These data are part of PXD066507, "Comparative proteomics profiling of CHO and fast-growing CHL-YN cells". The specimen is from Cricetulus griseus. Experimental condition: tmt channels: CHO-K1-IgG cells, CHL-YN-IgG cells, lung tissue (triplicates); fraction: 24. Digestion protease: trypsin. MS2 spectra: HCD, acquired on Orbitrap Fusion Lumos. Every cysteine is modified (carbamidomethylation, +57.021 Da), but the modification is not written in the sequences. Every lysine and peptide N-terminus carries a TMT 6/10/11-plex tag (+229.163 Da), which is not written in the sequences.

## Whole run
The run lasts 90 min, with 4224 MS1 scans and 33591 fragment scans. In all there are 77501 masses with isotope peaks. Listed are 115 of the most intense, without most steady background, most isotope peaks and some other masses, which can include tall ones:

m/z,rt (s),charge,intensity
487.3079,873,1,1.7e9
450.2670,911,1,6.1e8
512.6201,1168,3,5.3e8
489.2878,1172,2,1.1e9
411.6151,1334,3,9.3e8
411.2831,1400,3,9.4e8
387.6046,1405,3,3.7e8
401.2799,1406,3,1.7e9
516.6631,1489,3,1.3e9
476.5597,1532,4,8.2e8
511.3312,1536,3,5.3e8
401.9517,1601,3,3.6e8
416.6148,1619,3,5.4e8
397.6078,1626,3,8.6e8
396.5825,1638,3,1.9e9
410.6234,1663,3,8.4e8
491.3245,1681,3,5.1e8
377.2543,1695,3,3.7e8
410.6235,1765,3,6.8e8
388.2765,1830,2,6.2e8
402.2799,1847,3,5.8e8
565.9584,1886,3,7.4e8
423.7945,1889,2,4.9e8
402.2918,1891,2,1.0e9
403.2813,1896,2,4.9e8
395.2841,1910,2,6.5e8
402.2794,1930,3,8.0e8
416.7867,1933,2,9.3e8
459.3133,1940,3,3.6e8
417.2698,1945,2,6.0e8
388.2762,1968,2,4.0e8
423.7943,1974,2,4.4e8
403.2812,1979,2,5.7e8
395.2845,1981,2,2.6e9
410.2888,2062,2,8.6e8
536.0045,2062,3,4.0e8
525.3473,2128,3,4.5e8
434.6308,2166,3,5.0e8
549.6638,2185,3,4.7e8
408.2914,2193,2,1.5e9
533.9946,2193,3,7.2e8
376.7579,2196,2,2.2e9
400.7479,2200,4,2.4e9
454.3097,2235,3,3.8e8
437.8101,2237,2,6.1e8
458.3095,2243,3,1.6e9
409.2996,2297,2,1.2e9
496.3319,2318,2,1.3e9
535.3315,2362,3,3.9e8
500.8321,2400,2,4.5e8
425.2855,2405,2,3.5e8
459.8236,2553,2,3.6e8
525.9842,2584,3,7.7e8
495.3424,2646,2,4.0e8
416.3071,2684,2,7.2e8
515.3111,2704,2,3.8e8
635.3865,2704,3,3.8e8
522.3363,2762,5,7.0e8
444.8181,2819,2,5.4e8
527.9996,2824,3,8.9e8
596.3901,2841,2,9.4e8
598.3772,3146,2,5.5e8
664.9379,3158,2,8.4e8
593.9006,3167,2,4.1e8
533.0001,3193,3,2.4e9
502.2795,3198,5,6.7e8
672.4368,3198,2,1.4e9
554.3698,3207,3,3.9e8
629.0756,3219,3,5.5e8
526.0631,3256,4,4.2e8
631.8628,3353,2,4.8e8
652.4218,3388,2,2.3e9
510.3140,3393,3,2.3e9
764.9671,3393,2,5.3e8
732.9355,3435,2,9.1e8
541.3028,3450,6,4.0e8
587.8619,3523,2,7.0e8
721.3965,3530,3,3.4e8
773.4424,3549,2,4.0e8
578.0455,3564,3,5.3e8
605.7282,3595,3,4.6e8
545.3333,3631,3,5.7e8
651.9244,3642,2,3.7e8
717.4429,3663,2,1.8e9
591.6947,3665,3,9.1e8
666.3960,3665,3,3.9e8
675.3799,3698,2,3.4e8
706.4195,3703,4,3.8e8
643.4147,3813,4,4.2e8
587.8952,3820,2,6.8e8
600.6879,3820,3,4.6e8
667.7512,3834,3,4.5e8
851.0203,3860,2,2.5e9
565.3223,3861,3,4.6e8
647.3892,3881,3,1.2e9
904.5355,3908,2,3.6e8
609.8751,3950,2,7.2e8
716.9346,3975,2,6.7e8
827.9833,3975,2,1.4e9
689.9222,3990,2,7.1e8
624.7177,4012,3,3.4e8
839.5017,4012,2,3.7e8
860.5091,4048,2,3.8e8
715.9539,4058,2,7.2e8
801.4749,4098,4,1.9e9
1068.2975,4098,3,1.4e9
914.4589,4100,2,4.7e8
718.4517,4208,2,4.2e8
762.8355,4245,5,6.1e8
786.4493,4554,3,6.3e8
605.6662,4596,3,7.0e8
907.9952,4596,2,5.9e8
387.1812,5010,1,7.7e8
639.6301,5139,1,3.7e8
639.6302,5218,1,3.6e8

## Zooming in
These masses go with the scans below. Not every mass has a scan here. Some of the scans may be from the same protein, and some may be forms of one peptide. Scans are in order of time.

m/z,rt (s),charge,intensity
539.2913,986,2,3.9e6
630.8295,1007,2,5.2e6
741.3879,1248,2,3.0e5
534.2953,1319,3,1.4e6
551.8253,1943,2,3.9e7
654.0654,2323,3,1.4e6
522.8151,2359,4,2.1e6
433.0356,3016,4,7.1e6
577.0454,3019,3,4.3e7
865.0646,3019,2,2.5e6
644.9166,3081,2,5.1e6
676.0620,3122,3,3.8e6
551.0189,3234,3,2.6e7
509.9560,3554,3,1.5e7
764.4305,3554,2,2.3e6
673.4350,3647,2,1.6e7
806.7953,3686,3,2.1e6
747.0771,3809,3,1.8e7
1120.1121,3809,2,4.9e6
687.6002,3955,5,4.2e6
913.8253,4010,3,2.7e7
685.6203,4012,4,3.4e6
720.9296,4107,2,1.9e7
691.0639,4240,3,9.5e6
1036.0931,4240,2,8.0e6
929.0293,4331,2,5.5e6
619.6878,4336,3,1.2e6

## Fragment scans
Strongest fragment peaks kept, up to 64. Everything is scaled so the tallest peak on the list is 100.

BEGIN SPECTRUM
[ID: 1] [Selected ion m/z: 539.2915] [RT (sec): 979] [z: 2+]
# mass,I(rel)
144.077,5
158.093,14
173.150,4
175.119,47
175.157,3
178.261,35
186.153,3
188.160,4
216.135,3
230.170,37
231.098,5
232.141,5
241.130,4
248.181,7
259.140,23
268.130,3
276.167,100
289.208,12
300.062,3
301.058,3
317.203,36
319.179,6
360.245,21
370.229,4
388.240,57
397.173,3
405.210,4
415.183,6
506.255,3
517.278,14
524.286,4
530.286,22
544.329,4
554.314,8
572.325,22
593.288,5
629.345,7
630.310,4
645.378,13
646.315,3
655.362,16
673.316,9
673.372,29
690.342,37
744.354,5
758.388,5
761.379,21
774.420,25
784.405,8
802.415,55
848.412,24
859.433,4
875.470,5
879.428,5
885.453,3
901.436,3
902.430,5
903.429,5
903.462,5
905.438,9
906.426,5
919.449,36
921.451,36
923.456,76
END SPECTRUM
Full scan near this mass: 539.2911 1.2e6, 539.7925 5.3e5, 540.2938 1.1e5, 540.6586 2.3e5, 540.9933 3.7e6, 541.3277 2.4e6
Fragment matches:
* 175.119 = y1
* 276.167 = y2
* 405.210 = y3
* 506.255 = y4
* 593.288 = y5
* 690.342 = y6
* 761.379 = y7
* 317.203 = b1
* 388.240 = b2
* 572.325 = b4
* 673.372 = b5
* 802.415 = b6
* 903.462 = b7
* 158.093 = y1-NH3
* 259.140 = y2-NH3
* 673.316 = y6-NH3
* 744.354 = y7-NH3
* 370.229 = b2-H2O
* 554.314 = b4-H2O
* 655.362 = b5-H2O
* 784.405 = b6-H2O
* 885.453 = b7-H2O
* 289.208 = a1
* 360.245 = a2
* 544.329 = a4
* 645.378 = a5
* 774.420 = a6
* 875.470 = a7
* 530.286 = precursor-H2O++
* 231.098 = internal TE
* 415.183 = internal PSTE
* 230.170 = intact tag
Likeliest peptide: SAPSTETR
Confidence: 0.99
Other candidates: none close
Protein: Bromodomain adjacent to zinc finger domain protein 1A (H671_5g14938, A0A061I383)

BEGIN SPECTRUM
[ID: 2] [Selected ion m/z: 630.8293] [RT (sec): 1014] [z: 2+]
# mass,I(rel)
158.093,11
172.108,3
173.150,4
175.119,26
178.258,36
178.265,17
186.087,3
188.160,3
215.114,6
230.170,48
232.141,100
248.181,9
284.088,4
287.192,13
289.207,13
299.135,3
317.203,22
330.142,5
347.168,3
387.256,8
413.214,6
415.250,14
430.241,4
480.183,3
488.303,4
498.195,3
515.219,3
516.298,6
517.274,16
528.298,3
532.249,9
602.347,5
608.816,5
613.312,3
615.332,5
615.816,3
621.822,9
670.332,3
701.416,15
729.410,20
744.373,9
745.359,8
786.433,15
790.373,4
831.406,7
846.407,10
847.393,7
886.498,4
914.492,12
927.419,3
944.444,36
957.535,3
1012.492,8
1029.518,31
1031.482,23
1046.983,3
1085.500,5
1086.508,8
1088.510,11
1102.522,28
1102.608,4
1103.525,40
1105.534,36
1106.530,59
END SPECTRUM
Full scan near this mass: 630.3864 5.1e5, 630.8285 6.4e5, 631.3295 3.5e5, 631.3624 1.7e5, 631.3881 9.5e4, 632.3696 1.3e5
Fragment matches:
* 175.119 = y1
* 232.141 = y2
* 347.168 = y3
* 532.249 = y5
* 745.359 = y7
* 846.407 = y8
* 287.192 = b1
* 415.250 = b2
* 516.298 = b3
* 729.410 = b5
* 786.433 = b6
* 914.492 = b7
* 1029.518 = b8
* 158.093 = y1-NH3
* 215.114 = y2-NH3
* 330.142 = y3-NH3
* 515.219 = y5-NH3
* 613.312 = b4-NH3
* 1012.492 = b8-NH3
* 387.256 = a2
* 488.303 = a3
* 701.416 = a5
* 886.498 = a7
* 621.822 = precursor-H2O++
* 230.170 = intact tag
Likeliest peptide: GQTNVGQDGR
Confidence: 0.99
Other candidates: none close
Protein: Vacuolar protein sorting-associated protein 53 homolog (Vps53, G3HTG4)
Apparently also in the isolation window: SPGGSESPSAR (2+, m/z 630.82): y4 430.241, y5 517.274, b4 528.298, b5 615.332, b6 744.373, y8 790.373, b7 831.406, y9 847.393, y10 944.444

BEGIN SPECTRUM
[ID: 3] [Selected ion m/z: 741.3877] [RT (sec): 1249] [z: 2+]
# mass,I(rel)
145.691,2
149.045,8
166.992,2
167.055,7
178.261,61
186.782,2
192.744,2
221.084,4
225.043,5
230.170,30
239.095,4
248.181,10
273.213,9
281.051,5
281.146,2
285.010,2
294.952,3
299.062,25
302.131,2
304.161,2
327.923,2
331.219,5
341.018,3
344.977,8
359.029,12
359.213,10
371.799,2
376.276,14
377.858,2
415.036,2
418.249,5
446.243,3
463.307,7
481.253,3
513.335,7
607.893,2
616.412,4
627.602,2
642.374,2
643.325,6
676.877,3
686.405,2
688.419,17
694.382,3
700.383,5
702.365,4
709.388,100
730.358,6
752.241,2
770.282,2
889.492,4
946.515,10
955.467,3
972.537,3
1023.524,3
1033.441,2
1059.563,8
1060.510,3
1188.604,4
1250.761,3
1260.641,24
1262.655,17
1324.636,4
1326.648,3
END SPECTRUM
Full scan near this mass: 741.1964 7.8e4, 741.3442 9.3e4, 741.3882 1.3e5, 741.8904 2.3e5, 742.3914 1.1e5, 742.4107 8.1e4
Fragment matches:
* 376.276 = y1
* 463.307 = y2
* 688.419 = y4
* 889.492 = y7
* 359.213 = b1
* 446.243 = b2
* 972.537 = y8-CH4SO
* 1059.563 = y9-CH4SO
* 643.325 = b5-CH4SO
* 730.358 = b6-CH4SO
* 955.467 = b8-CH4SO
* 331.219 = a1
* 418.249 = a2
* 709.388 = precursor-CH4SO++
* 230.170 = intact tag
Likeliest peptide: ESM(ox)GGSPQSK
Confidence: 0.80
Other candidates: none close
Protein: Dematin (Dmtn, A0A9J7K4C7), if the peptide is right

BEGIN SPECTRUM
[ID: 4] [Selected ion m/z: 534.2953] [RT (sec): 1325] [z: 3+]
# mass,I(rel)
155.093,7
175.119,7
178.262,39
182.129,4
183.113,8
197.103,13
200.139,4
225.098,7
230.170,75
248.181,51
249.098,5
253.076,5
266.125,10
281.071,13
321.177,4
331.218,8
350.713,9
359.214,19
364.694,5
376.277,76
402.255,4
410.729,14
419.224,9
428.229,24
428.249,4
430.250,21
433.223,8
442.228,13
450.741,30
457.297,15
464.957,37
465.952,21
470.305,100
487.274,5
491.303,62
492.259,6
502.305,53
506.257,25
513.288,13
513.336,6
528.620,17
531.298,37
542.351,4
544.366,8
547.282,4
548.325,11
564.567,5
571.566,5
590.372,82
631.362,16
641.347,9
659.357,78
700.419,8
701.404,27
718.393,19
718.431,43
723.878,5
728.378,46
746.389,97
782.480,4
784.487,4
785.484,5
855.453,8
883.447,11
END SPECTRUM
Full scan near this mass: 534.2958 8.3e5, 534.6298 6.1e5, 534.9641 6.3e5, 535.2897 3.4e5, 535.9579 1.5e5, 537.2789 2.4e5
Fragment matches:
* 376.277 = y1
* 491.303 = y2
* 590.372 = y3
* 718.431 = y4
* 428.249 = y5++
* 359.214 = b1
* 430.250 = b2
* 531.298 = b3
* 659.357 = b4
* 746.389 = b5
* 883.447 = b6
* 442.228 = b6++
* 506.257 = b7++
* 700.419 = y4-H2O
* 701.404 = y4-NH3
* 350.713 = y4-H2O++
* 513.288 = b3-H2O
* 641.347 = b4-H2O
* 728.378 = b5-H2O
* 433.223 = b6-H2O++
* 547.282 = b8-NH3++
* 331.218 = a1
* 402.255 = a2
* 631.362 = a4
* 718.393 = a5
* 855.453 = a6
* 528.620 = precursor-NH3+++
* 197.103 = internal SH-CO
* 225.098 = internal SH
* 266.125 = internal HQ
* 230.170 = intact tag
Likeliest peptide: EATQSHQVDK
Confidence: 0.99
Other candidates: none close
Protein: ATPase family AAA domain-containing protein 5 (Atad5, A0A9J7JPH8)

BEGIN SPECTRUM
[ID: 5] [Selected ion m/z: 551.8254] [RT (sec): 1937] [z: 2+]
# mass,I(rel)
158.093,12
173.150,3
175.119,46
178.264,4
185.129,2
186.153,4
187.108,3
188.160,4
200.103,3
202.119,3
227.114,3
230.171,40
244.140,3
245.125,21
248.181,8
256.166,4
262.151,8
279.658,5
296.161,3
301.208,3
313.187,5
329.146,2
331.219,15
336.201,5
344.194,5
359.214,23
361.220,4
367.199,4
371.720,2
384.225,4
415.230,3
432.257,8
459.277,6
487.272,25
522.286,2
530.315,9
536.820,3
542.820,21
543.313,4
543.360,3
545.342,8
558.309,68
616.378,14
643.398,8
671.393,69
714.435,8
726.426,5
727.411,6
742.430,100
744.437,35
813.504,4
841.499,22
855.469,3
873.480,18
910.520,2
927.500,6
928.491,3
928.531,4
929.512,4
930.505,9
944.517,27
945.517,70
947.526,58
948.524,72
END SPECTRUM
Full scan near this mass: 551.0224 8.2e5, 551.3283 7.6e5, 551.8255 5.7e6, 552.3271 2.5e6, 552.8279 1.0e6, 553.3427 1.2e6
Fragment matches:
* 175.119 = y1
* 262.151 = y2
* 361.220 = y3
* 432.257 = y4
* 545.342 = y5
* 616.378 = y6
* 744.437 = y7
* 359.214 = b1
* 487.272 = b2
* 558.309 = b3
* 671.393 = b4
* 742.430 = b5
* 841.499 = b6
* 928.531 = b7
* 158.093 = y1-NH3
* 244.140 = y2-H2O
* 245.125 = y2-NH3
* 344.194 = y3-NH3
* 415.230 = y4-NH3
* 726.426 = y7-H2O
* 727.411 = y7-NH3
* 910.520 = b7-H2O
* 331.219 = a1
* 459.277 = a2
* 530.315 = a3
* 643.398 = a4
* 714.435 = a5
* 813.504 = a6
* 542.820 = precursor-H2O++
* 543.313 = precursor-NH3++
* 185.129 = internal AL
* 187.108 = internal VS
* 200.103 = internal QA
* 256.166 = internal ALA
* 313.187 = internal QAL
* 384.225 = internal QALA
* 230.171 = intact tag
Likeliest peptide: EQALAVSR
Confidence: 0.99
Other candidates: none close
Protein: Vacuolar proton pump subunit B (Atp6v1b2, A0A061IQ35)

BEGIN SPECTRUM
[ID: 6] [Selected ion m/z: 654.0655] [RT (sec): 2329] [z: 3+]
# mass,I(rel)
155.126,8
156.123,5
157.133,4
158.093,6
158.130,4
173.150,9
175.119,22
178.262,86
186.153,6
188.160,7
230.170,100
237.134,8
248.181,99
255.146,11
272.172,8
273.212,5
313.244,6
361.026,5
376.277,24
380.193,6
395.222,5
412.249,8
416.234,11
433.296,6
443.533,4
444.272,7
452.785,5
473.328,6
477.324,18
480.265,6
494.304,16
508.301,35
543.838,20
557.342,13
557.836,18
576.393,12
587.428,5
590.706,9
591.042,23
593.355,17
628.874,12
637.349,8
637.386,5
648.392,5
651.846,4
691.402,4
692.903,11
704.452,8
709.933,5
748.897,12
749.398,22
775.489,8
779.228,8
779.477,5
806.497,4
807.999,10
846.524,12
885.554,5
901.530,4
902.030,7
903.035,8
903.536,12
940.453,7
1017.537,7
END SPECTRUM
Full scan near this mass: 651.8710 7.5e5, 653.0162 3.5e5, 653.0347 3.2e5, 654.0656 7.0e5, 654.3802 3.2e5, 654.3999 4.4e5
Fragment matches:
* 376.277 = y1
* 477.324 = y2
* 576.393 = y3
* 704.452 = y4
* 775.489 = y5
* 846.524 = y6
* 416.234 = b2
* 444.272 = b4++
* 508.301 = b5++
* 557.836 = b6++
* 593.355 = b7++
* 628.874 = b8++
* 692.903 = b9++
* 273.212 = a1
* 648.392 = precursor-NH3+++
* 230.170 = intact tag
Likeliest peptide: ADKNQVAAQVTK
Confidence: 0.99
Other candidates: none close
Protein: Methionine--tRNA ligase, cytoplasmic (Mars1, A0A9J7F5X6)

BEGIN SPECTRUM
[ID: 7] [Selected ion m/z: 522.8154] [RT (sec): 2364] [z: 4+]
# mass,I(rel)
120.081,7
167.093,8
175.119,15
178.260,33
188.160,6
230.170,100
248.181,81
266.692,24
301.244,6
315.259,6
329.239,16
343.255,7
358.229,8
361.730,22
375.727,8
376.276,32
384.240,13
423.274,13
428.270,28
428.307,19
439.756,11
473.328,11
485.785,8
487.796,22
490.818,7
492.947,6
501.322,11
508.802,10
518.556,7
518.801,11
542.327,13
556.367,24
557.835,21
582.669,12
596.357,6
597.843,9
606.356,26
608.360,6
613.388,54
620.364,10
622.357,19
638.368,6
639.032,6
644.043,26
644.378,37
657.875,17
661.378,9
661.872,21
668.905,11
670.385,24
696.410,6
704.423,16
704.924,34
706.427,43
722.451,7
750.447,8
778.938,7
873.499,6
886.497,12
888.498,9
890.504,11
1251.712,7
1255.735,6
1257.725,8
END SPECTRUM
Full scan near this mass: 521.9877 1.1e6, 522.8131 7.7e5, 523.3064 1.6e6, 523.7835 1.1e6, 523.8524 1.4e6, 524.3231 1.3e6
Fragment matches:
* 175.119 = y1
* 266.692 = y2++
* 423.274 = y5++
* 487.796 = y6++
* 873.499 = y12++
* 582.669 = y12+++
* 343.255 = b1
* 557.835 = b7++
* 622.357 = b8++
* 657.875 = b9++
* 778.938 = b11++
* 315.259 = a1
* 518.556 = precursor-NH3++++
* 230.170 = intact tag
Likeliest peptide: IGNAKGDEALEKR
Confidence: 0.99
Other candidates: none close
Protein: Phosphoserine aminotransferase (Psat1, A0A8C2QFJ2)

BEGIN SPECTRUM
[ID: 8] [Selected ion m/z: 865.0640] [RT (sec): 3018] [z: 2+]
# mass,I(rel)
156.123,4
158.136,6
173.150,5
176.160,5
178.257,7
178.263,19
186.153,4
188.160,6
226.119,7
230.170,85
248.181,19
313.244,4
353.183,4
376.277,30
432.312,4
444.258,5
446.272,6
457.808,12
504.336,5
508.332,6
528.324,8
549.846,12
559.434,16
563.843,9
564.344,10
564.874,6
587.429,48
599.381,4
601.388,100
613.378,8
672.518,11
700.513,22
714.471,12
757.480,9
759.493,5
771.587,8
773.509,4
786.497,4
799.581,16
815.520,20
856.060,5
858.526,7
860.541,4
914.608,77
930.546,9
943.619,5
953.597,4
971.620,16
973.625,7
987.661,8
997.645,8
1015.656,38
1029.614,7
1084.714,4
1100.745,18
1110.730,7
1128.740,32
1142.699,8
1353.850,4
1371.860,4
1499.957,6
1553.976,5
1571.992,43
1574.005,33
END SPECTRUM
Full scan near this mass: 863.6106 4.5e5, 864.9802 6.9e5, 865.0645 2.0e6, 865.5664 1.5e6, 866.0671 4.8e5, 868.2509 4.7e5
Fragment matches:
* 376.277 = y1
* 504.336 = y2
* 601.388 = y3
* 714.471 = y4
* 815.520 = y5
* 930.546 = y6
* 1029.614 = y7
* 1142.699 = y8
* 587.429 = b1
* 700.513 = b2
* 799.581 = b3
* 914.608 = b4
* 457.808 = b4++
* 1015.656 = b5
* 508.332 = b5++
* 1128.740 = b6
* 564.874 = b6++
* 1353.850 = b8
* 997.645 = b5-H2O
* 1110.730 = b6-H2O
* 559.434 = a1
* 672.518 = a2
* 771.587 = a3
* 987.661 = a5
* 1100.745 = a6
* 856.060 = precursor-H2O++
* 226.119 = internal PQ
* 230.170 = intact tag
Likeliest peptide: KLVDTLPQK
Confidence: 0.99
Other candidates: none close
Protein: Uteroglobin (Scgb1a1, A0A061IBM0)

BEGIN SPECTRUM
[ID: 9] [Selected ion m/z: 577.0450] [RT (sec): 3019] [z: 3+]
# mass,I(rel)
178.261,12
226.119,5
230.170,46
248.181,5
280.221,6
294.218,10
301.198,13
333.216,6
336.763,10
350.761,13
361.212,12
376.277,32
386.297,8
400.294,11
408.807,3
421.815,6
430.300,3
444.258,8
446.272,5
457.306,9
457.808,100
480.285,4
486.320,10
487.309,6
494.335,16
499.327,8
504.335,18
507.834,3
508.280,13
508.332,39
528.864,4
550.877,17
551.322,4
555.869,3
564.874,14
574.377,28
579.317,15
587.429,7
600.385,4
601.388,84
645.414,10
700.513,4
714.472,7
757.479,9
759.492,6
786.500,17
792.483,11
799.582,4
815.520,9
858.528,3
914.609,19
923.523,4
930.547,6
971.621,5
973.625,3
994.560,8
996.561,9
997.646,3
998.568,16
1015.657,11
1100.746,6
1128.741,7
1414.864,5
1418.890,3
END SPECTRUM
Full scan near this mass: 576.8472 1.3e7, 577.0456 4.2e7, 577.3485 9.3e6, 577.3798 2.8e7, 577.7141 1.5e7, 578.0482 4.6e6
Same neutral mass as scan 8, in a different charge state and at about the same time. Shared peaks include that scan's b6, b6++, y1, y2, y3, y4, y5 and y6.
Fragment matches:
* 376.277 = y1
* 504.335 = y2
* 601.388 = y3
* 301.198 = y3++
* 714.472 = y4
* 815.520 = y5
* 930.547 = y6
* 587.429 = b1
* 294.218 = b1++
* 700.513 = b2
* 350.761 = b2++
* 799.582 = b3
* 400.294 = b3++
* 914.609 = b4
* 457.808 = b4++
* 1015.657 = b5
* 508.332 = b5++
* 1128.741 = b6
* 564.874 = b6++
* 487.309 = y2-NH3
* 997.646 = b5-H2O
* 499.327 = b5-H2O++
* 555.869 = b6-H2O++
* 1100.746 = a6
* 226.119 = internal PQ
* 230.170 = intact tag
Likeliest peptide: KLVDTLPQK
Confidence: 0.99
Other candidates: none close
Protein: Uteroglobin (Scgb1a1, A0A061IBM0)

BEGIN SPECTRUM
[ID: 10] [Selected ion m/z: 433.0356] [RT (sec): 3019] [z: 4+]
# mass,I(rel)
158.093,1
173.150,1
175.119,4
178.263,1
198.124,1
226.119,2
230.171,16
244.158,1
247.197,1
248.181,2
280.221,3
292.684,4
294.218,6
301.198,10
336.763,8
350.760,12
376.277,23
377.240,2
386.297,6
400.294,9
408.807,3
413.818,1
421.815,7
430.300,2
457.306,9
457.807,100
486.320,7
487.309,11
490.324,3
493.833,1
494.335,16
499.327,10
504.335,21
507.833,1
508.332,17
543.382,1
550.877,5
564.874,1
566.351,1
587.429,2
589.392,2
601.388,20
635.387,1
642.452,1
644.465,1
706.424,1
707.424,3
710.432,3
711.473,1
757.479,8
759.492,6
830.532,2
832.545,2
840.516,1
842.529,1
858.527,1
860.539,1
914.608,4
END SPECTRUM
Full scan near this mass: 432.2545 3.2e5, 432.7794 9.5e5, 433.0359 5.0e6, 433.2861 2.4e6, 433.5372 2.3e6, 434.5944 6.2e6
Same neutral mass as scan 9, at another charge and at about the same time. Recurring here: scan 9's b4, b4++, b5++, b6++, y1, y2, y3 and y3++.
Fragment matches:
* 376.277 = y1
* 504.335 = y2
* 601.388 = y3
* 301.198 = y3++
* 587.429 = b1
* 294.218 = b1++
* 350.760 = b2++
* 400.294 = b3++
* 914.608 = b4
* 457.807 = b4++
* 508.332 = b5++
* 564.874 = b6++
* 487.309 = y2-NH3
* 244.158 = y2-NH3++
* 292.684 = y3-NH3++
* 499.327 = b5-H2O++
* 198.124 = internal PQ-CO
* 226.119 = internal PQ
* 230.171 = intact tag
Likeliest peptide: KLVDTLPQK
Confidence: 0.99
Other candidates: none close
Protein: Uteroglobin (Scgb1a1, A0A061IBM0)

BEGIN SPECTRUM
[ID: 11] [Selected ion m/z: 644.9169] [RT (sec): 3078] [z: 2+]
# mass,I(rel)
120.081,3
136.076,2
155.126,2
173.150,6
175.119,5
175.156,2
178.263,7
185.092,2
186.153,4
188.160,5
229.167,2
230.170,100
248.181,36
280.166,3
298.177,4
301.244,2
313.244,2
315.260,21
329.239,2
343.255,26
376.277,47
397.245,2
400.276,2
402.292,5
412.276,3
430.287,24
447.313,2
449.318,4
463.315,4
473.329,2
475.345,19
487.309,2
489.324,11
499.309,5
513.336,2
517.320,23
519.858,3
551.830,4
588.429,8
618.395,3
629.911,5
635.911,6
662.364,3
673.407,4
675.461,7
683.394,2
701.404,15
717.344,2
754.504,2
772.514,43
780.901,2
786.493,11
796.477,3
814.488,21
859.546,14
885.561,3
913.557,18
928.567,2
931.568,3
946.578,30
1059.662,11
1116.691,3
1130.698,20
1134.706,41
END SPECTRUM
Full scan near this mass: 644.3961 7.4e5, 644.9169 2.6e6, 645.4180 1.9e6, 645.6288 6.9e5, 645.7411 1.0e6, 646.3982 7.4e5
Fragment matches:
* 376.277 = y1
* 475.345 = y2
* 588.429 = y3
* 675.461 = y4
* 772.514 = y5
* 859.546 = y6
* 946.578 = y7
* 343.255 = b1
* 430.287 = b2
* 517.320 = b3
* 701.404 = b5
* 814.488 = b6
* 913.557 = b7
* 754.504 = y5-H2O
* 928.567 = y7-H2O
* 412.276 = b2-H2O
* 499.309 = b3-H2O
* 683.394 = b5-H2O
* 796.477 = b6-H2O
* 315.260 = a1
* 402.292 = a2
* 489.324 = a3
* 673.407 = a5
* 786.493 = a6
* 885.561 = a7
* 635.911 = precursor-H2O++
* 185.092 = internal SP
* 280.166 = internal PSL-H2O
* 298.177 = internal PSL
* 397.245 = internal PSLV
* 230.170 = intact tag
Likeliest peptide: LSSPSLVK
Confidence: 0.99
Other candidates: none close
Protein: Bromodomain adjacent to zinc finger domain protein 1A (H671_5g14938, A0A061I383)

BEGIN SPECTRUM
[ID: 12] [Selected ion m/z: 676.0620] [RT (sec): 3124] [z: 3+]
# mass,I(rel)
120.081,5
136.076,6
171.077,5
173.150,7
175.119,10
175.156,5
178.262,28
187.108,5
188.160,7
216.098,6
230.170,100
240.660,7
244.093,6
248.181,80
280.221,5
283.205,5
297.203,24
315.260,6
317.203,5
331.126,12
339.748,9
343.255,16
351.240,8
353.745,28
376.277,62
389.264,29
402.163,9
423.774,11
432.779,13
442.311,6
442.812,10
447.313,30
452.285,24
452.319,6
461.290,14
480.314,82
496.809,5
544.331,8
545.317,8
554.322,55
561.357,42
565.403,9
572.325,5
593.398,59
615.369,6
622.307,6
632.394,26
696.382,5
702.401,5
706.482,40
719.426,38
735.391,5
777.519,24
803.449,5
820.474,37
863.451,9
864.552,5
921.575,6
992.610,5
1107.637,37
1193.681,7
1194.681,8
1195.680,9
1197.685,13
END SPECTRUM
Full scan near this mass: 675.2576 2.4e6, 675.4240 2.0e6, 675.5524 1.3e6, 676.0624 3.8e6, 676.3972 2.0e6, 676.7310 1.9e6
Fragment matches:
* 376.277 = y1
* 447.313 = y2
* 561.357 = y3
* 632.394 = y4
* 719.426 = y5
* 820.474 = y6
* 343.255 = b1
* 480.314 = b2
* 240.660 = b2++
* 593.398 = b3
* 297.203 = b3++
* 706.482 = b4
* 353.745 = b4++
* 777.519 = b5
* 389.264 = b5++
* 864.552 = b6
* 432.779 = b6++
* 921.575 = b7
* 461.290 = b7++
* 992.610 = b8
* 496.809 = b8++
* 1107.637 = b9
* 554.322 = b9++
* 544.331 = y3-NH3
* 615.369 = y4-NH3
* 702.401 = y5-NH3
* 803.449 = y6-NH3
* 423.774 = b6-H2O++
* 452.285 = b7-H2O++
* 545.317 = b9-H2O++
* 315.260 = a1
* 452.319 = a2
* 565.403 = a3
* 216.098 = internal ASG
* 244.093 = internal GAD
* 331.126 = internal SGAD
* 230.170 = intact tag
Likeliest peptide: LHILASGADVTSANAK
Confidence: 0.99
Other candidates: none close
Protein: Bromodomain adjacent to zinc finger domain protein 1A (H671_5g14938, A0A061I383)

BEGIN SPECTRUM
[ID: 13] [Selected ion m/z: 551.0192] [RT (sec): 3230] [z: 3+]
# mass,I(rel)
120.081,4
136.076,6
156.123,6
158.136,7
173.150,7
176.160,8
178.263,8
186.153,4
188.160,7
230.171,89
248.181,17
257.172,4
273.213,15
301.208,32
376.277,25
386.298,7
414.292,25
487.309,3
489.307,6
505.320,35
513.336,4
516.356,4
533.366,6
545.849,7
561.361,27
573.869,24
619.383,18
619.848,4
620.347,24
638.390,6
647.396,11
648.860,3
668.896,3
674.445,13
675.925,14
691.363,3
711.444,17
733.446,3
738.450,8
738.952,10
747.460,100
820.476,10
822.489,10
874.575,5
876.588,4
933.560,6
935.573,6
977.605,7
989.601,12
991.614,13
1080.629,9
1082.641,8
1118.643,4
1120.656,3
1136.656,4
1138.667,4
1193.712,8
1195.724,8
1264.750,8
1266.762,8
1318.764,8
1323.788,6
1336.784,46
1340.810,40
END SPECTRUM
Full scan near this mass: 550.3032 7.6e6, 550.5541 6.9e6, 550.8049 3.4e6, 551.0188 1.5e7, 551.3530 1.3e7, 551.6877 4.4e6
Fragment matches:
* 376.277 = y1
* 505.320 = y2
* 620.347 = y3
* 977.605 = y4
* 489.307 = y4++
* 545.849 = y5++
* 619.383 = y6++
* 675.925 = y7++
* 301.208 = b1
* 414.292 = b2
* 561.361 = b3
* 674.445 = b4
* 516.356 = b5++
* 573.869 = b6++
* 638.390 = b7++
* 487.309 = y2-H2O
* 273.213 = a1
* 386.298 = a2
* 533.366 = a3
* 733.446 = internal FIKD
* 120.081 = Imm-F
* 230.171 = intact tag
Likeliest peptide: ALFIKDEK
Confidence: 0.50
Other candidates: AIFIKDEK - 0.50
Mass alone cannot separate the I and L versions.
Protein: Murinoglobulin-1-like isoform X2 (LOC100772039, A0A9J7H742)

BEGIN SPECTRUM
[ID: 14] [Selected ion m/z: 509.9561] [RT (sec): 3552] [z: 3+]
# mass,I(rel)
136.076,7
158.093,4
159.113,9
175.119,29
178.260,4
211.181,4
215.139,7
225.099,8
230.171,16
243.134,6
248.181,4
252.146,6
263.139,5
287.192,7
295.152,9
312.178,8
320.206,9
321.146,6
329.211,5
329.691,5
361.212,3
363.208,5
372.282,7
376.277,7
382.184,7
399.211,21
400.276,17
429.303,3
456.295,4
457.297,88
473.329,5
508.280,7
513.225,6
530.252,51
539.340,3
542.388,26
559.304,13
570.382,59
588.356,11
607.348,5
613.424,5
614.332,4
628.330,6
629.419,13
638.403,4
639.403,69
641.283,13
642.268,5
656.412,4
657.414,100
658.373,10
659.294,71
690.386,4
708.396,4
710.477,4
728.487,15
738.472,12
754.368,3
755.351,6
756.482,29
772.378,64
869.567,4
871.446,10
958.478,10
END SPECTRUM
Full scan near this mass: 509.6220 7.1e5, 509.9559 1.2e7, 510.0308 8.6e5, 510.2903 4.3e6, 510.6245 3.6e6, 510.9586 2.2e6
Fragment matches:
* 175.119 = y1
* 312.178 = y2
* 399.211 = y3
* 530.252 = y4
* 659.294 = y5
* 772.378 = y6
* 871.446 = y7
* 958.478 = y8
* 287.192 = b1
* 400.276 = b2
* 457.297 = b3
* 570.382 = b4
* 657.414 = b5
* 756.482 = b6
* 869.567 = b7
* 158.093 = y1-NH3
* 295.152 = y2-NH3
* 382.184 = y3-NH3
* 513.225 = y4-NH3
* 641.283 = y5-H2O
* 642.268 = y5-NH3
* 321.146 = y5-H2O++
* 754.368 = y6-H2O
* 755.351 = y6-NH3
* 639.403 = b5-H2O
* 738.472 = b6-H2O
* 372.282 = a2
* 429.303 = a3
* 542.388 = a4
* 629.419 = a5
* 728.487 = a6
* 215.139 = internal LE-CO
* 225.099 = internal SH
* 243.134 = internal LE
* 230.171 = intact tag
Likeliest peptide: GLGISVLEMSHR
Confidence: 0.99
Other candidates: none close
Protein: Phosphoserine aminotransferase (Psat1, A0A8C2QFJ2)

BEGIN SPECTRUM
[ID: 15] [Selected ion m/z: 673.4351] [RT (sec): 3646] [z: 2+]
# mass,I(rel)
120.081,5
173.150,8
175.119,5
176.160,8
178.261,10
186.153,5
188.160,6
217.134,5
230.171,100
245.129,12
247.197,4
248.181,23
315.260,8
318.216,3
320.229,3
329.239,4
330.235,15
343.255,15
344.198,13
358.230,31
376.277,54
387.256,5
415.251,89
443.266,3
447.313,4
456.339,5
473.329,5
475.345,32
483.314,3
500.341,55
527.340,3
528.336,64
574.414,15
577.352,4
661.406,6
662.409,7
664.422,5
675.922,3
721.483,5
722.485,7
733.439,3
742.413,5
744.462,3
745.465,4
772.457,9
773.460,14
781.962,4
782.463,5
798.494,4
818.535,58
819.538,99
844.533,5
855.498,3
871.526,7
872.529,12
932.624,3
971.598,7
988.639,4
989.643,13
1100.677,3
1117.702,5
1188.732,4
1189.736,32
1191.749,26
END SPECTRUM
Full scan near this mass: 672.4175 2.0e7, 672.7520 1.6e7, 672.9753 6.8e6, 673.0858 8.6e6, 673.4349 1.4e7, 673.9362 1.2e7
Fragment matches:
* 376.277 = y1
* 475.345 = y2
* 574.414 = y3
* 721.483 = y4
* 818.535 = y5
* 988.639 = y7
* 358.230 = b1
* 415.251 = b2
* 528.336 = b3
* 772.457 = b5
* 871.526 = b6
* 330.235 = a1
* 387.256 = a2
* 500.341 = a3
* 744.462 = a5
* 217.134 = internal PF-CO
* 245.129 = internal PF
* 344.198 = internal PFV
* 443.266 = internal PFVV
* 120.081 = Imm-F
* 230.171 = intact tag
Likeliest peptide: QGIPFVVK
Confidence: 0.99
Other candidates: none close
Protein: Murinoglobulin-1-like isoform X2 (LOC100772039, A0A9J7H742)

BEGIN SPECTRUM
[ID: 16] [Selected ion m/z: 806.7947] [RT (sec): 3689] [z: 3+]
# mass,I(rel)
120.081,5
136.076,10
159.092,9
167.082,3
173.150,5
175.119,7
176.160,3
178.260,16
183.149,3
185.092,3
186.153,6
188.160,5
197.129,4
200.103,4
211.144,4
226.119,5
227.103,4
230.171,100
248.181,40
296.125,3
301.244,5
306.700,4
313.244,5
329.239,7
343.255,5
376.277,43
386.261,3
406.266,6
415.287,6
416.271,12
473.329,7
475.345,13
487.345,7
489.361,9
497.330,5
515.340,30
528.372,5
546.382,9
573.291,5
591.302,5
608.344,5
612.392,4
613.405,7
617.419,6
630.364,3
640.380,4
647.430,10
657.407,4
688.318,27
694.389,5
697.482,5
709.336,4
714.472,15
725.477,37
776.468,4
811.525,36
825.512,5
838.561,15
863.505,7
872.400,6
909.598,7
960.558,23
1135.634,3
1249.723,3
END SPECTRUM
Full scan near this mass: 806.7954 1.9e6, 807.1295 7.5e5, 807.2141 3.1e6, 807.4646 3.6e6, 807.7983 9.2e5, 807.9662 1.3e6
Fragment matches:
* 376.277 = y1
* 475.345 = y2
* 546.382 = y3
* 647.430 = y4
* 776.468 = y5
* 863.505 = y6
* 960.558 = y7
* 329.239 = b1
* 416.271 = b2
* 515.340 = b3
* 612.392 = b4
* 725.477 = b5
* 838.561 = b6
* 909.598 = b7
* 528.372 = y3-H2O
* 497.330 = b3-H2O
* 301.244 = a1
* 487.345 = a3
* 697.482 = a5
* 136.076 = Imm-Y
* 230.171 = intact tag
Likeliest peptide: VSVPLIAQGNSYPSETAVK
Confidence: 0.99
Other candidates: none close
Protein: Laminin subunit gamma-1 (Lamc1, A0A8C2LYC0)

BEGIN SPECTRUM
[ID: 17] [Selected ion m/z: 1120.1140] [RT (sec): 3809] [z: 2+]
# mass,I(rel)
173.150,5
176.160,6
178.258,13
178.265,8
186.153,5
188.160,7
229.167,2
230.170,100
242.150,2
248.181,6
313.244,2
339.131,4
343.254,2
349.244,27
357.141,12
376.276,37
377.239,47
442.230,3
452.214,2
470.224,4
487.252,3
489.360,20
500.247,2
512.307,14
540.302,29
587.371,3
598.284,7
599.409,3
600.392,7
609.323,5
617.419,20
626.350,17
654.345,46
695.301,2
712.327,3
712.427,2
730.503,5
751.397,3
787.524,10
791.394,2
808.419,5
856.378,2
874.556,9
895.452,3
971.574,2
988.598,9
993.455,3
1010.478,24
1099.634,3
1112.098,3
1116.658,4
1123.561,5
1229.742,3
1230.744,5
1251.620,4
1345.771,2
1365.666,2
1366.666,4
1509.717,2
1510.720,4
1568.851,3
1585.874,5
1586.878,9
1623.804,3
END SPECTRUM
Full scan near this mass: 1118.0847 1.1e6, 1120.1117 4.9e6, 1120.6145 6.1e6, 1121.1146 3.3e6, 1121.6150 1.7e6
Fragment matches:
* 376.276 = y1
* 489.360 = y2
* 617.419 = y3
* 730.503 = y4
* 787.524 = y5
* 874.556 = y6
* 988.598 = y7
* 1116.658 = y8
* 1229.742 = y9
* 1585.874 = y13
* 377.239 = b1
* 540.302 = b2
* 654.345 = b3
* 751.397 = b4
* 808.419 = b5
* 895.452 = b6
* 1010.478 = b7
* 1123.561 = b8
* 1251.620 = b9
* 1365.666 = b10
* 1509.717 = b12
* 599.409 = y3-H2O
* 600.392 = y3-NH3
* 971.574 = y7-NH3
* 1099.634 = y8-NH3
* 1568.851 = y13-NH3
* 791.394 = b5-NH3
* 993.455 = b7-NH3
* 349.244 = a1
* 512.307 = a2
* 626.350 = a3
* 242.150 = internal LQ
* 357.141 = internal PGSD
* 470.224 = internal PGSDL
* 598.284 = internal PGSDLQ
* 230.170 = intact tag
* 1510.720 = b12 M+1
Likeliest peptide: FYNPGSDLQNSGIQLK
Confidence: 0.99
Other candidates: none close
Protein: Uteroglobin (Scgb1a1, A0A061IBM0)

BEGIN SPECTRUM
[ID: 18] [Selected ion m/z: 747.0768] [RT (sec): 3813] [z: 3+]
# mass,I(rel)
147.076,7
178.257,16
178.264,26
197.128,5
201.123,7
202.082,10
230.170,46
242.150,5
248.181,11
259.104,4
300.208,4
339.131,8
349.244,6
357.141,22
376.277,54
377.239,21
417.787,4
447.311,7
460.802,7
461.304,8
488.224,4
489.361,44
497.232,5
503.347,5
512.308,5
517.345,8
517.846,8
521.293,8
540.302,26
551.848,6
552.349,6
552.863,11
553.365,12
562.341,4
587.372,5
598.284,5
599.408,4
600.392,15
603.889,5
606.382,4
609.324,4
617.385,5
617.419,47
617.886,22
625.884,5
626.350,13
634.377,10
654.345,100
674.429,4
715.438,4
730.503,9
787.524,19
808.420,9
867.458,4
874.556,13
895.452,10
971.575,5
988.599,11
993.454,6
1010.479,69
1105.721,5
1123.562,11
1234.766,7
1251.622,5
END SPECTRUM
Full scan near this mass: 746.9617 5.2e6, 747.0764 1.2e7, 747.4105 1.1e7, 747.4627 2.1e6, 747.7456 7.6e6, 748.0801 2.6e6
The same neutral mass as scan 17, in a different charge state and at about the same time. The peaks in common include scan 17's b9, y1, y2, y3, y4, y5, y6 and y7.
Fragment matches:
* 376.277 = y1
* 489.361 = y2
* 617.419 = y3
* 730.503 = y4
* 787.524 = y5
* 874.556 = y6
* 988.599 = y7
* 377.239 = b1
* 540.302 = b2
* 654.345 = b3
* 808.420 = b5
* 895.452 = b6
* 1010.479 = b7
* 1123.562 = b8
* 1251.622 = b9
* 599.408 = y3-H2O
* 600.392 = y3-NH3
* 971.575 = y7-NH3
* 993.454 = b7-NH3
* 349.244 = a1
* 512.308 = a2
* 626.350 = a3
* 867.458 = a6
* 202.082 = internal NS
* 242.150 = internal LQ
* 259.104 = internal NSG
* 357.141 = internal PGSD
* 598.284 = internal PGSDLQ
* 230.170 = intact tag
Likeliest peptide: FYNPGSDLQNSGIQLK
Confidence: 0.99
Other candidates: none close
Protein: Uteroglobin (Scgb1a1, A0A061IBM0)

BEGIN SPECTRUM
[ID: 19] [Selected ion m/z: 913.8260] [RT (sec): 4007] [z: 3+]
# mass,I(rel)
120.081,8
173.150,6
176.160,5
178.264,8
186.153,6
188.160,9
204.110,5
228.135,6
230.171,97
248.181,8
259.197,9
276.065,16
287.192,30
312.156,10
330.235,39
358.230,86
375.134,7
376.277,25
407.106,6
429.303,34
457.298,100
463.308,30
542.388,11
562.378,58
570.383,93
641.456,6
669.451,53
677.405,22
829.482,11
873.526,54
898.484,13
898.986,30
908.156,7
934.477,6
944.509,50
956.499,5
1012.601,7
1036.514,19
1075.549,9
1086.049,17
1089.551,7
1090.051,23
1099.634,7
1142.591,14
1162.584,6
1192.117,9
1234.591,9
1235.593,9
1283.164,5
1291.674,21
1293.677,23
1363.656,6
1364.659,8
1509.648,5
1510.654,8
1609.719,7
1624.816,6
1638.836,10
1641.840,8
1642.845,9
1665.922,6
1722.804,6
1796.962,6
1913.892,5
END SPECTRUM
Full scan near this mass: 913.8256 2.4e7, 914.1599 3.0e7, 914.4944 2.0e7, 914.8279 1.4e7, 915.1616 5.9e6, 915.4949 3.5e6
Fragment matches:
* 376.277 = y1
* 463.308 = y2
* 562.378 = y3
* 677.405 = y4
* 873.526 = y6
* 898.484 = y14++
* 287.192 = b1
* 358.230 = b2
* 457.298 = b3
* 570.383 = b4
* 669.451 = b5
* 829.482 = b6
* 944.509 = b7
* 1075.549 = b8
* 1162.584 = b9
* 1363.656 = b11
* 1089.551 = b18++
* 1012.601 = y7-NH3
* 1099.634 = y8-NH3
* 259.197 = a1
* 330.235 = a2
* 429.303 = a3
* 542.388 = a4
* 641.456 = a5
* 908.156 = precursor-NH3+++
* 276.065 = internal CD
* 312.156 = internal PVD
* 375.134 = internal VCD
* 407.106 = internal CDM
* 120.081 = Imm-F
* 230.171 = intact tag
* 1364.659 = b11 M+1
Likeliest peptide: GAVLVCDMSSNFLSRPVDVSK
Confidence: 0.99
Other candidates: none close
Protein: Phosphoserine aminotransferase (Psat1, A0A8C2QFJ2)

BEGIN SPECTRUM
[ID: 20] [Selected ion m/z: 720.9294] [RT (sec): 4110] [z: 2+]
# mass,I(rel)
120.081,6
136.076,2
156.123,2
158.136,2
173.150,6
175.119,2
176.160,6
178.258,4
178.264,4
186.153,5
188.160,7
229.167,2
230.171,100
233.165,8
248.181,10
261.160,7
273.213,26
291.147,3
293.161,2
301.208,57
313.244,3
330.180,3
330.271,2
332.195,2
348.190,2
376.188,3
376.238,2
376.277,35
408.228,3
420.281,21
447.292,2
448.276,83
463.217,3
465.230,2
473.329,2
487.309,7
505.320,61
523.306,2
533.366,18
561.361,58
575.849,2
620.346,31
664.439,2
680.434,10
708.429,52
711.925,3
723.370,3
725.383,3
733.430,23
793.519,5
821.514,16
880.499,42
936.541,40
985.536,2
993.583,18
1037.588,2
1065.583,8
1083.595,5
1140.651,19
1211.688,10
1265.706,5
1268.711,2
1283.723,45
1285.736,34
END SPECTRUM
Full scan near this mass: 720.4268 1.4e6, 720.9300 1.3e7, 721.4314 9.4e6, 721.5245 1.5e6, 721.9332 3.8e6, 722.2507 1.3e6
Fragment matches:
* 376.277 = y1
* 505.320 = y2
* 620.346 = y3
* 733.430 = y4
* 880.499 = y5
* 993.583 = y6
* 1140.651 = y7
* 301.208 = b1
* 448.276 = b2
* 561.361 = b3
* 708.429 = b4
* 821.514 = b5
* 936.541 = b6
* 1065.583 = b7
* 487.309 = y2-H2O
* 273.213 = a1
* 420.281 = a2
* 533.366 = a3
* 680.434 = a4
* 793.519 = a5
* 1037.588 = a7
* 711.925 = precursor-H2O++
* 233.165 = internal FI-CO
* 261.160 = internal FI
* 376.188 = internal FID
* 408.228 = internal FIF
* 120.081 = Imm-F
* 230.171 = intact tag
Likeliest peptide: AFIFIDEK
Confidence: 0.99
Other candidates: none close
Protein: Murinoglobulin-1-like isoform X2 (LOC100772039, A0A9J7H742)

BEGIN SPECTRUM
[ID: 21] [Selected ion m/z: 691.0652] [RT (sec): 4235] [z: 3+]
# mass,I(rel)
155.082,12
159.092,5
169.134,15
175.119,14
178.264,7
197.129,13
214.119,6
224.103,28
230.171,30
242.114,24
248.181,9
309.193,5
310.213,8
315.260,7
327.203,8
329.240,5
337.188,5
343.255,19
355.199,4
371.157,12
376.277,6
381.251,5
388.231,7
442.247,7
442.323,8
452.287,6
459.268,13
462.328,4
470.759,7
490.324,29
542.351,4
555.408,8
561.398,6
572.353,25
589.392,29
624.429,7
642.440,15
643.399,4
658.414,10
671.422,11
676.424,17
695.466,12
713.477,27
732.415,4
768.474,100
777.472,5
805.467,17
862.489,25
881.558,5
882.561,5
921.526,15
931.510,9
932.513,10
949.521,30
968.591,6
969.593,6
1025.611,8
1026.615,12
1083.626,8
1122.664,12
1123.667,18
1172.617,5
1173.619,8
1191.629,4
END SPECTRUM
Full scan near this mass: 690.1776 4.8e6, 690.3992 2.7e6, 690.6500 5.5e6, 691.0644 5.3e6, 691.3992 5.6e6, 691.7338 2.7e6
Fragment matches:
* 175.119 = y1
* 388.231 = y4
* 459.268 = y5
* 572.353 = y6
* 671.422 = y7
* 768.474 = y8
* 881.558 = y9
* 968.591 = y10
* 1025.611 = y11
* 1122.664 = y12
* 343.255 = b1
* 490.324 = b2
* 589.392 = b3
* 676.424 = b4
* 805.467 = b5
* 862.489 = b6
* 949.521 = b7
* 658.414 = b4-H2O
* 931.510 = b7-H2O
* 1172.617 = b10-H2O
* 315.260 = a1
* 462.328 = a2
* 561.398 = a3
* 777.472 = a5
* 921.526 = a7
* 155.082 = internal PG
* 169.134 = internal PV-CO
* 197.129 = internal PV
* 214.119 = internal AAA
* 224.103 = internal GSP-H2O
* 242.114 = internal GSP
* 310.213 = internal LPV
* 327.203 = internal LAAA
* 355.199 = internal PGSL
* 371.157 = internal EGSP
* 381.251 = internal PVLA
* 452.287 = internal PVLAA
* 230.171 = intact tag
* 882.561 = y9 M+1
* 932.513 = b7-H2O M+1
* 969.593 = y10 M+1
Likeliest peptide: LFVSEGSPGSLPVLAAAAR
Confidence: 0.99
Other candidates: none close
Protein: Methionine--tRNA ligase, cytoplasmic (Mars1, A0A9J7F5X6)

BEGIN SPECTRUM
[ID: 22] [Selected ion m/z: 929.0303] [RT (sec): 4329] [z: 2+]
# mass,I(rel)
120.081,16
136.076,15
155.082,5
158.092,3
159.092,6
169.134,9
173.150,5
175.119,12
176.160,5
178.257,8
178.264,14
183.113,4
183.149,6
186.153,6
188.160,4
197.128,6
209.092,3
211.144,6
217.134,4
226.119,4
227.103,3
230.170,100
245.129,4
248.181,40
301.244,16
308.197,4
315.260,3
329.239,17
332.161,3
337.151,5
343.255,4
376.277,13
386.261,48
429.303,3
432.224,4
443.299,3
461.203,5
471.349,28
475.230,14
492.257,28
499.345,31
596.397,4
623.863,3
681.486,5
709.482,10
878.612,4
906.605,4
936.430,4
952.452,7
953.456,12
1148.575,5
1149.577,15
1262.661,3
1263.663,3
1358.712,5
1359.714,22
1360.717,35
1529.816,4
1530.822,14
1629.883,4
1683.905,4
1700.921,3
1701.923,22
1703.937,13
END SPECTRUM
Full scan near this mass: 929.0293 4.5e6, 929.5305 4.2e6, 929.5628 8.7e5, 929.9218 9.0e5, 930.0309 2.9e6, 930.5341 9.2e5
Fragment matches:
* 175.119 = y1
* 492.257 = y4
* 952.452 = y8
* 1148.575 = y10
* 1358.712 = y12
* 329.239 = b1
* 386.261 = b2
* 499.345 = b3
* 596.397 = b4
* 709.482 = b5
* 158.092 = y1-NH3
* 475.230 = y4-NH3
* 301.244 = a1
* 471.349 = a3
* 681.486 = a5
* 308.197 = internal PLP
* 332.161 = internal PFS
* 461.203 = internal PFSE
* 120.081 = Imm-F
* 136.076 = Imm-Y
* 230.170 = intact tag
Likeliest peptide: VGLPLPVPFSEPGYR
Confidence: 0.99
Other candidates: none close
Protein: Epidermal growth factor receptor kinase substrate 8-like protein 2 (H671_3g9407, A0A061I978)

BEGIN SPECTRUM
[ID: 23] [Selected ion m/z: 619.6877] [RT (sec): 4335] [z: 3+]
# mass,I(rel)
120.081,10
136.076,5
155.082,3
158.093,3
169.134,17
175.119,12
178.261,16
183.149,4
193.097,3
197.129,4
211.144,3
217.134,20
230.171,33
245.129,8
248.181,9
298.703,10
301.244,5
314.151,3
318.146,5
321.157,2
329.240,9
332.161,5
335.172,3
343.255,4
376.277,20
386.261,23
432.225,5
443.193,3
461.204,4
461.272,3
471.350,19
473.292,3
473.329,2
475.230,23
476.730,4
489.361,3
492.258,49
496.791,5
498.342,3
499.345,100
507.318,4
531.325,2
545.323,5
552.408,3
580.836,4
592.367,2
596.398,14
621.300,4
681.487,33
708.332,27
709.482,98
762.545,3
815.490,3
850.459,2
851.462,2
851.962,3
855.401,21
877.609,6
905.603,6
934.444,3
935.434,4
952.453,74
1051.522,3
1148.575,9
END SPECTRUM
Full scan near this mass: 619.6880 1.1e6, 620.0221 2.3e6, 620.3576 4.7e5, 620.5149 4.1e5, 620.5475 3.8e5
The same neutral mass as scan 22, at another charge and at about the same time. Shared peaks include that scan's b2, b3, b4, b5, y1, y4, y8 and y10.
Fragment matches:
* 175.119 = y1
* 492.258 = y4
* 621.300 = y5
* 708.332 = y6
* 855.401 = y7
* 952.453 = y8
* 476.730 = y8++
* 1051.522 = y9
* 1148.575 = y10
* 329.240 = b1
* 386.261 = b2
* 499.345 = b3
* 596.398 = b4
* 709.482 = b5
* 905.603 = b7
* 158.093 = y1-NH3
* 321.157 = y2-NH3
* 475.230 = y4-NH3
* 934.444 = y8-H2O
* 935.434 = y8-NH3
* 301.244 = a1
* 471.350 = a3
* 681.487 = a5
* 877.609 = a7
* 155.082 = internal PG
* 169.134 = internal PV-CO
* 183.149 = internal LP-CO
* 197.129 = internal PV
* 211.144 = internal LP
* 217.134 = internal PF-CO
* 245.129 = internal PF
* 314.151 = internal PFS-H2O
* 318.146 = internal PGY
* 332.161 = internal PFS
* 461.204 = internal PFSE
* 120.081 = Imm-F
* 136.076 = Imm-Y
* 230.171 = intact tag
Likeliest peptide: VGLPLPVPFSEPGYR
Confidence: 0.99
Other candidates: none close
Protein: Epidermal growth factor receptor kinase substrate 8-like protein 2 (H671_3g9407, A0A061I978)

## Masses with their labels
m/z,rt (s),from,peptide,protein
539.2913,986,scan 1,SAPSTETR,Bromodomain adjacent to zinc finger domain protein 1A (A0A061I383)
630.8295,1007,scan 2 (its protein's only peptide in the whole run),GQTNVGQDGR,Vps53 (rests on one peptide)
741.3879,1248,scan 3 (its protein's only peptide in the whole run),ESM(ox)GGSPQSK (uncertain),"Dmtn, if the peptide is right (rests on one peptide)"
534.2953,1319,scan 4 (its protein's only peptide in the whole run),EATQSHQVDK,Atad5 (rests on one peptide)
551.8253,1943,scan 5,EQALAVSR,Atp6v1b2
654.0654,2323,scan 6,ADKNQVAAQVTK,Mars1
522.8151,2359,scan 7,IGNAKGDEALEKR,Psat1
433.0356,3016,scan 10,KLVDTLPQK,Scgb1a1
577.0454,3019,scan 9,KLVDTLPQK,Scgb1a1
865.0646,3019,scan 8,KLVDTLPQK,Scgb1a1
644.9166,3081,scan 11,LSSPSLVK,Bromodomain adjacent to zinc finger domain protein 1A (A0A061I383)
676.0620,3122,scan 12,LHILASGADVTSANAK,Bromodomain adjacent to zinc finger domain protein 1A (A0A061I383)
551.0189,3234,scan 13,ALFIKDEK (I or L uncertain),Murinoglobulin-1-like isoform X2 (A0A9J7H742)
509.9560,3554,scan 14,GLGISVLEMSHR,Psat1
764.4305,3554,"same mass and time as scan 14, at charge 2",GLGISVLEMSHR,Psat1
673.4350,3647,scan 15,QGIPFVVK,Murinoglobulin-1-like isoform X2 (A0A9J7H742)
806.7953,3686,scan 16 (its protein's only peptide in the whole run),VSVPLIAQGNSYPSETAVK,Lamc1 (rests on one peptide)
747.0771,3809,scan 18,FYNPGSDLQNSGIQLK,Scgb1a1
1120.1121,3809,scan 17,FYNPGSDLQNSGIQLK,Scgb1a1
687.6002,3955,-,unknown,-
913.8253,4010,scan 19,GAVLVCDMSSNFLSRPVDVSK,Psat1
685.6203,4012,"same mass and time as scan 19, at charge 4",GAVLVCDMSSNFLSRPVDVSK,Psat1
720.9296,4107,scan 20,AFIFIDEK,Murinoglobulin-1-like isoform X2 (A0A9J7H742)
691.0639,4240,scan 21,LFVSEGSPGSLPVLAAAAR,Mars1
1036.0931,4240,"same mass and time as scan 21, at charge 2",LFVSEGSPGSLPVLAAAAR,Mars1
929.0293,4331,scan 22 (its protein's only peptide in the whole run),VGLPLPVPFSEPGYR,Epidermal growth factor receptor kinase substrate 8-like protein 2 (A0A061I978) (rests on one peptide)
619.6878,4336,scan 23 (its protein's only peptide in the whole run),VGLPLPVPFSEPGYR,Epidermal growth factor receptor kinase substrate 8-like protein 2 (A0A061I978) (rests on one peptide)

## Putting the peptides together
- Scans 1, 11 and 12: 3 peptides of Bromodomain adjacent to zinc finger domain protein 1A (H671_5g14938, A0A061I383). These scans cover residues 873-888, 909-916 and 1635-1642 of its 2044 residues.
- Scans 6 and 21: 2 peptides of Methionine--tRNA ligase, cytoplasmic (Mars1, A0A9J7F5X6). These scans cover residues 3-21 and 864-875 of its 900 residues.
- Scans 7, 14 and 19: 3 peptides of Phosphoserine aminotransferase (Psat1, A0A8C2QFJ2). These scans cover residues 34-45, 170-190 and 307-319 of its 370 residues.
- Scans 8, 9, 10, 17 and 18: 2 peptides of Uteroglobin (Scgb1a1, A0A061IBM0). These scans cover residues 48-72 of its 96 residues.
- Scans 13, 15 and 20: 3 peptides of Murinoglobulin-1-like isoform X2 (LOC100772039, A0A9J7H742). These scans cover residues 243-250, 363-370 and 1053-1060 of its 1494 residues.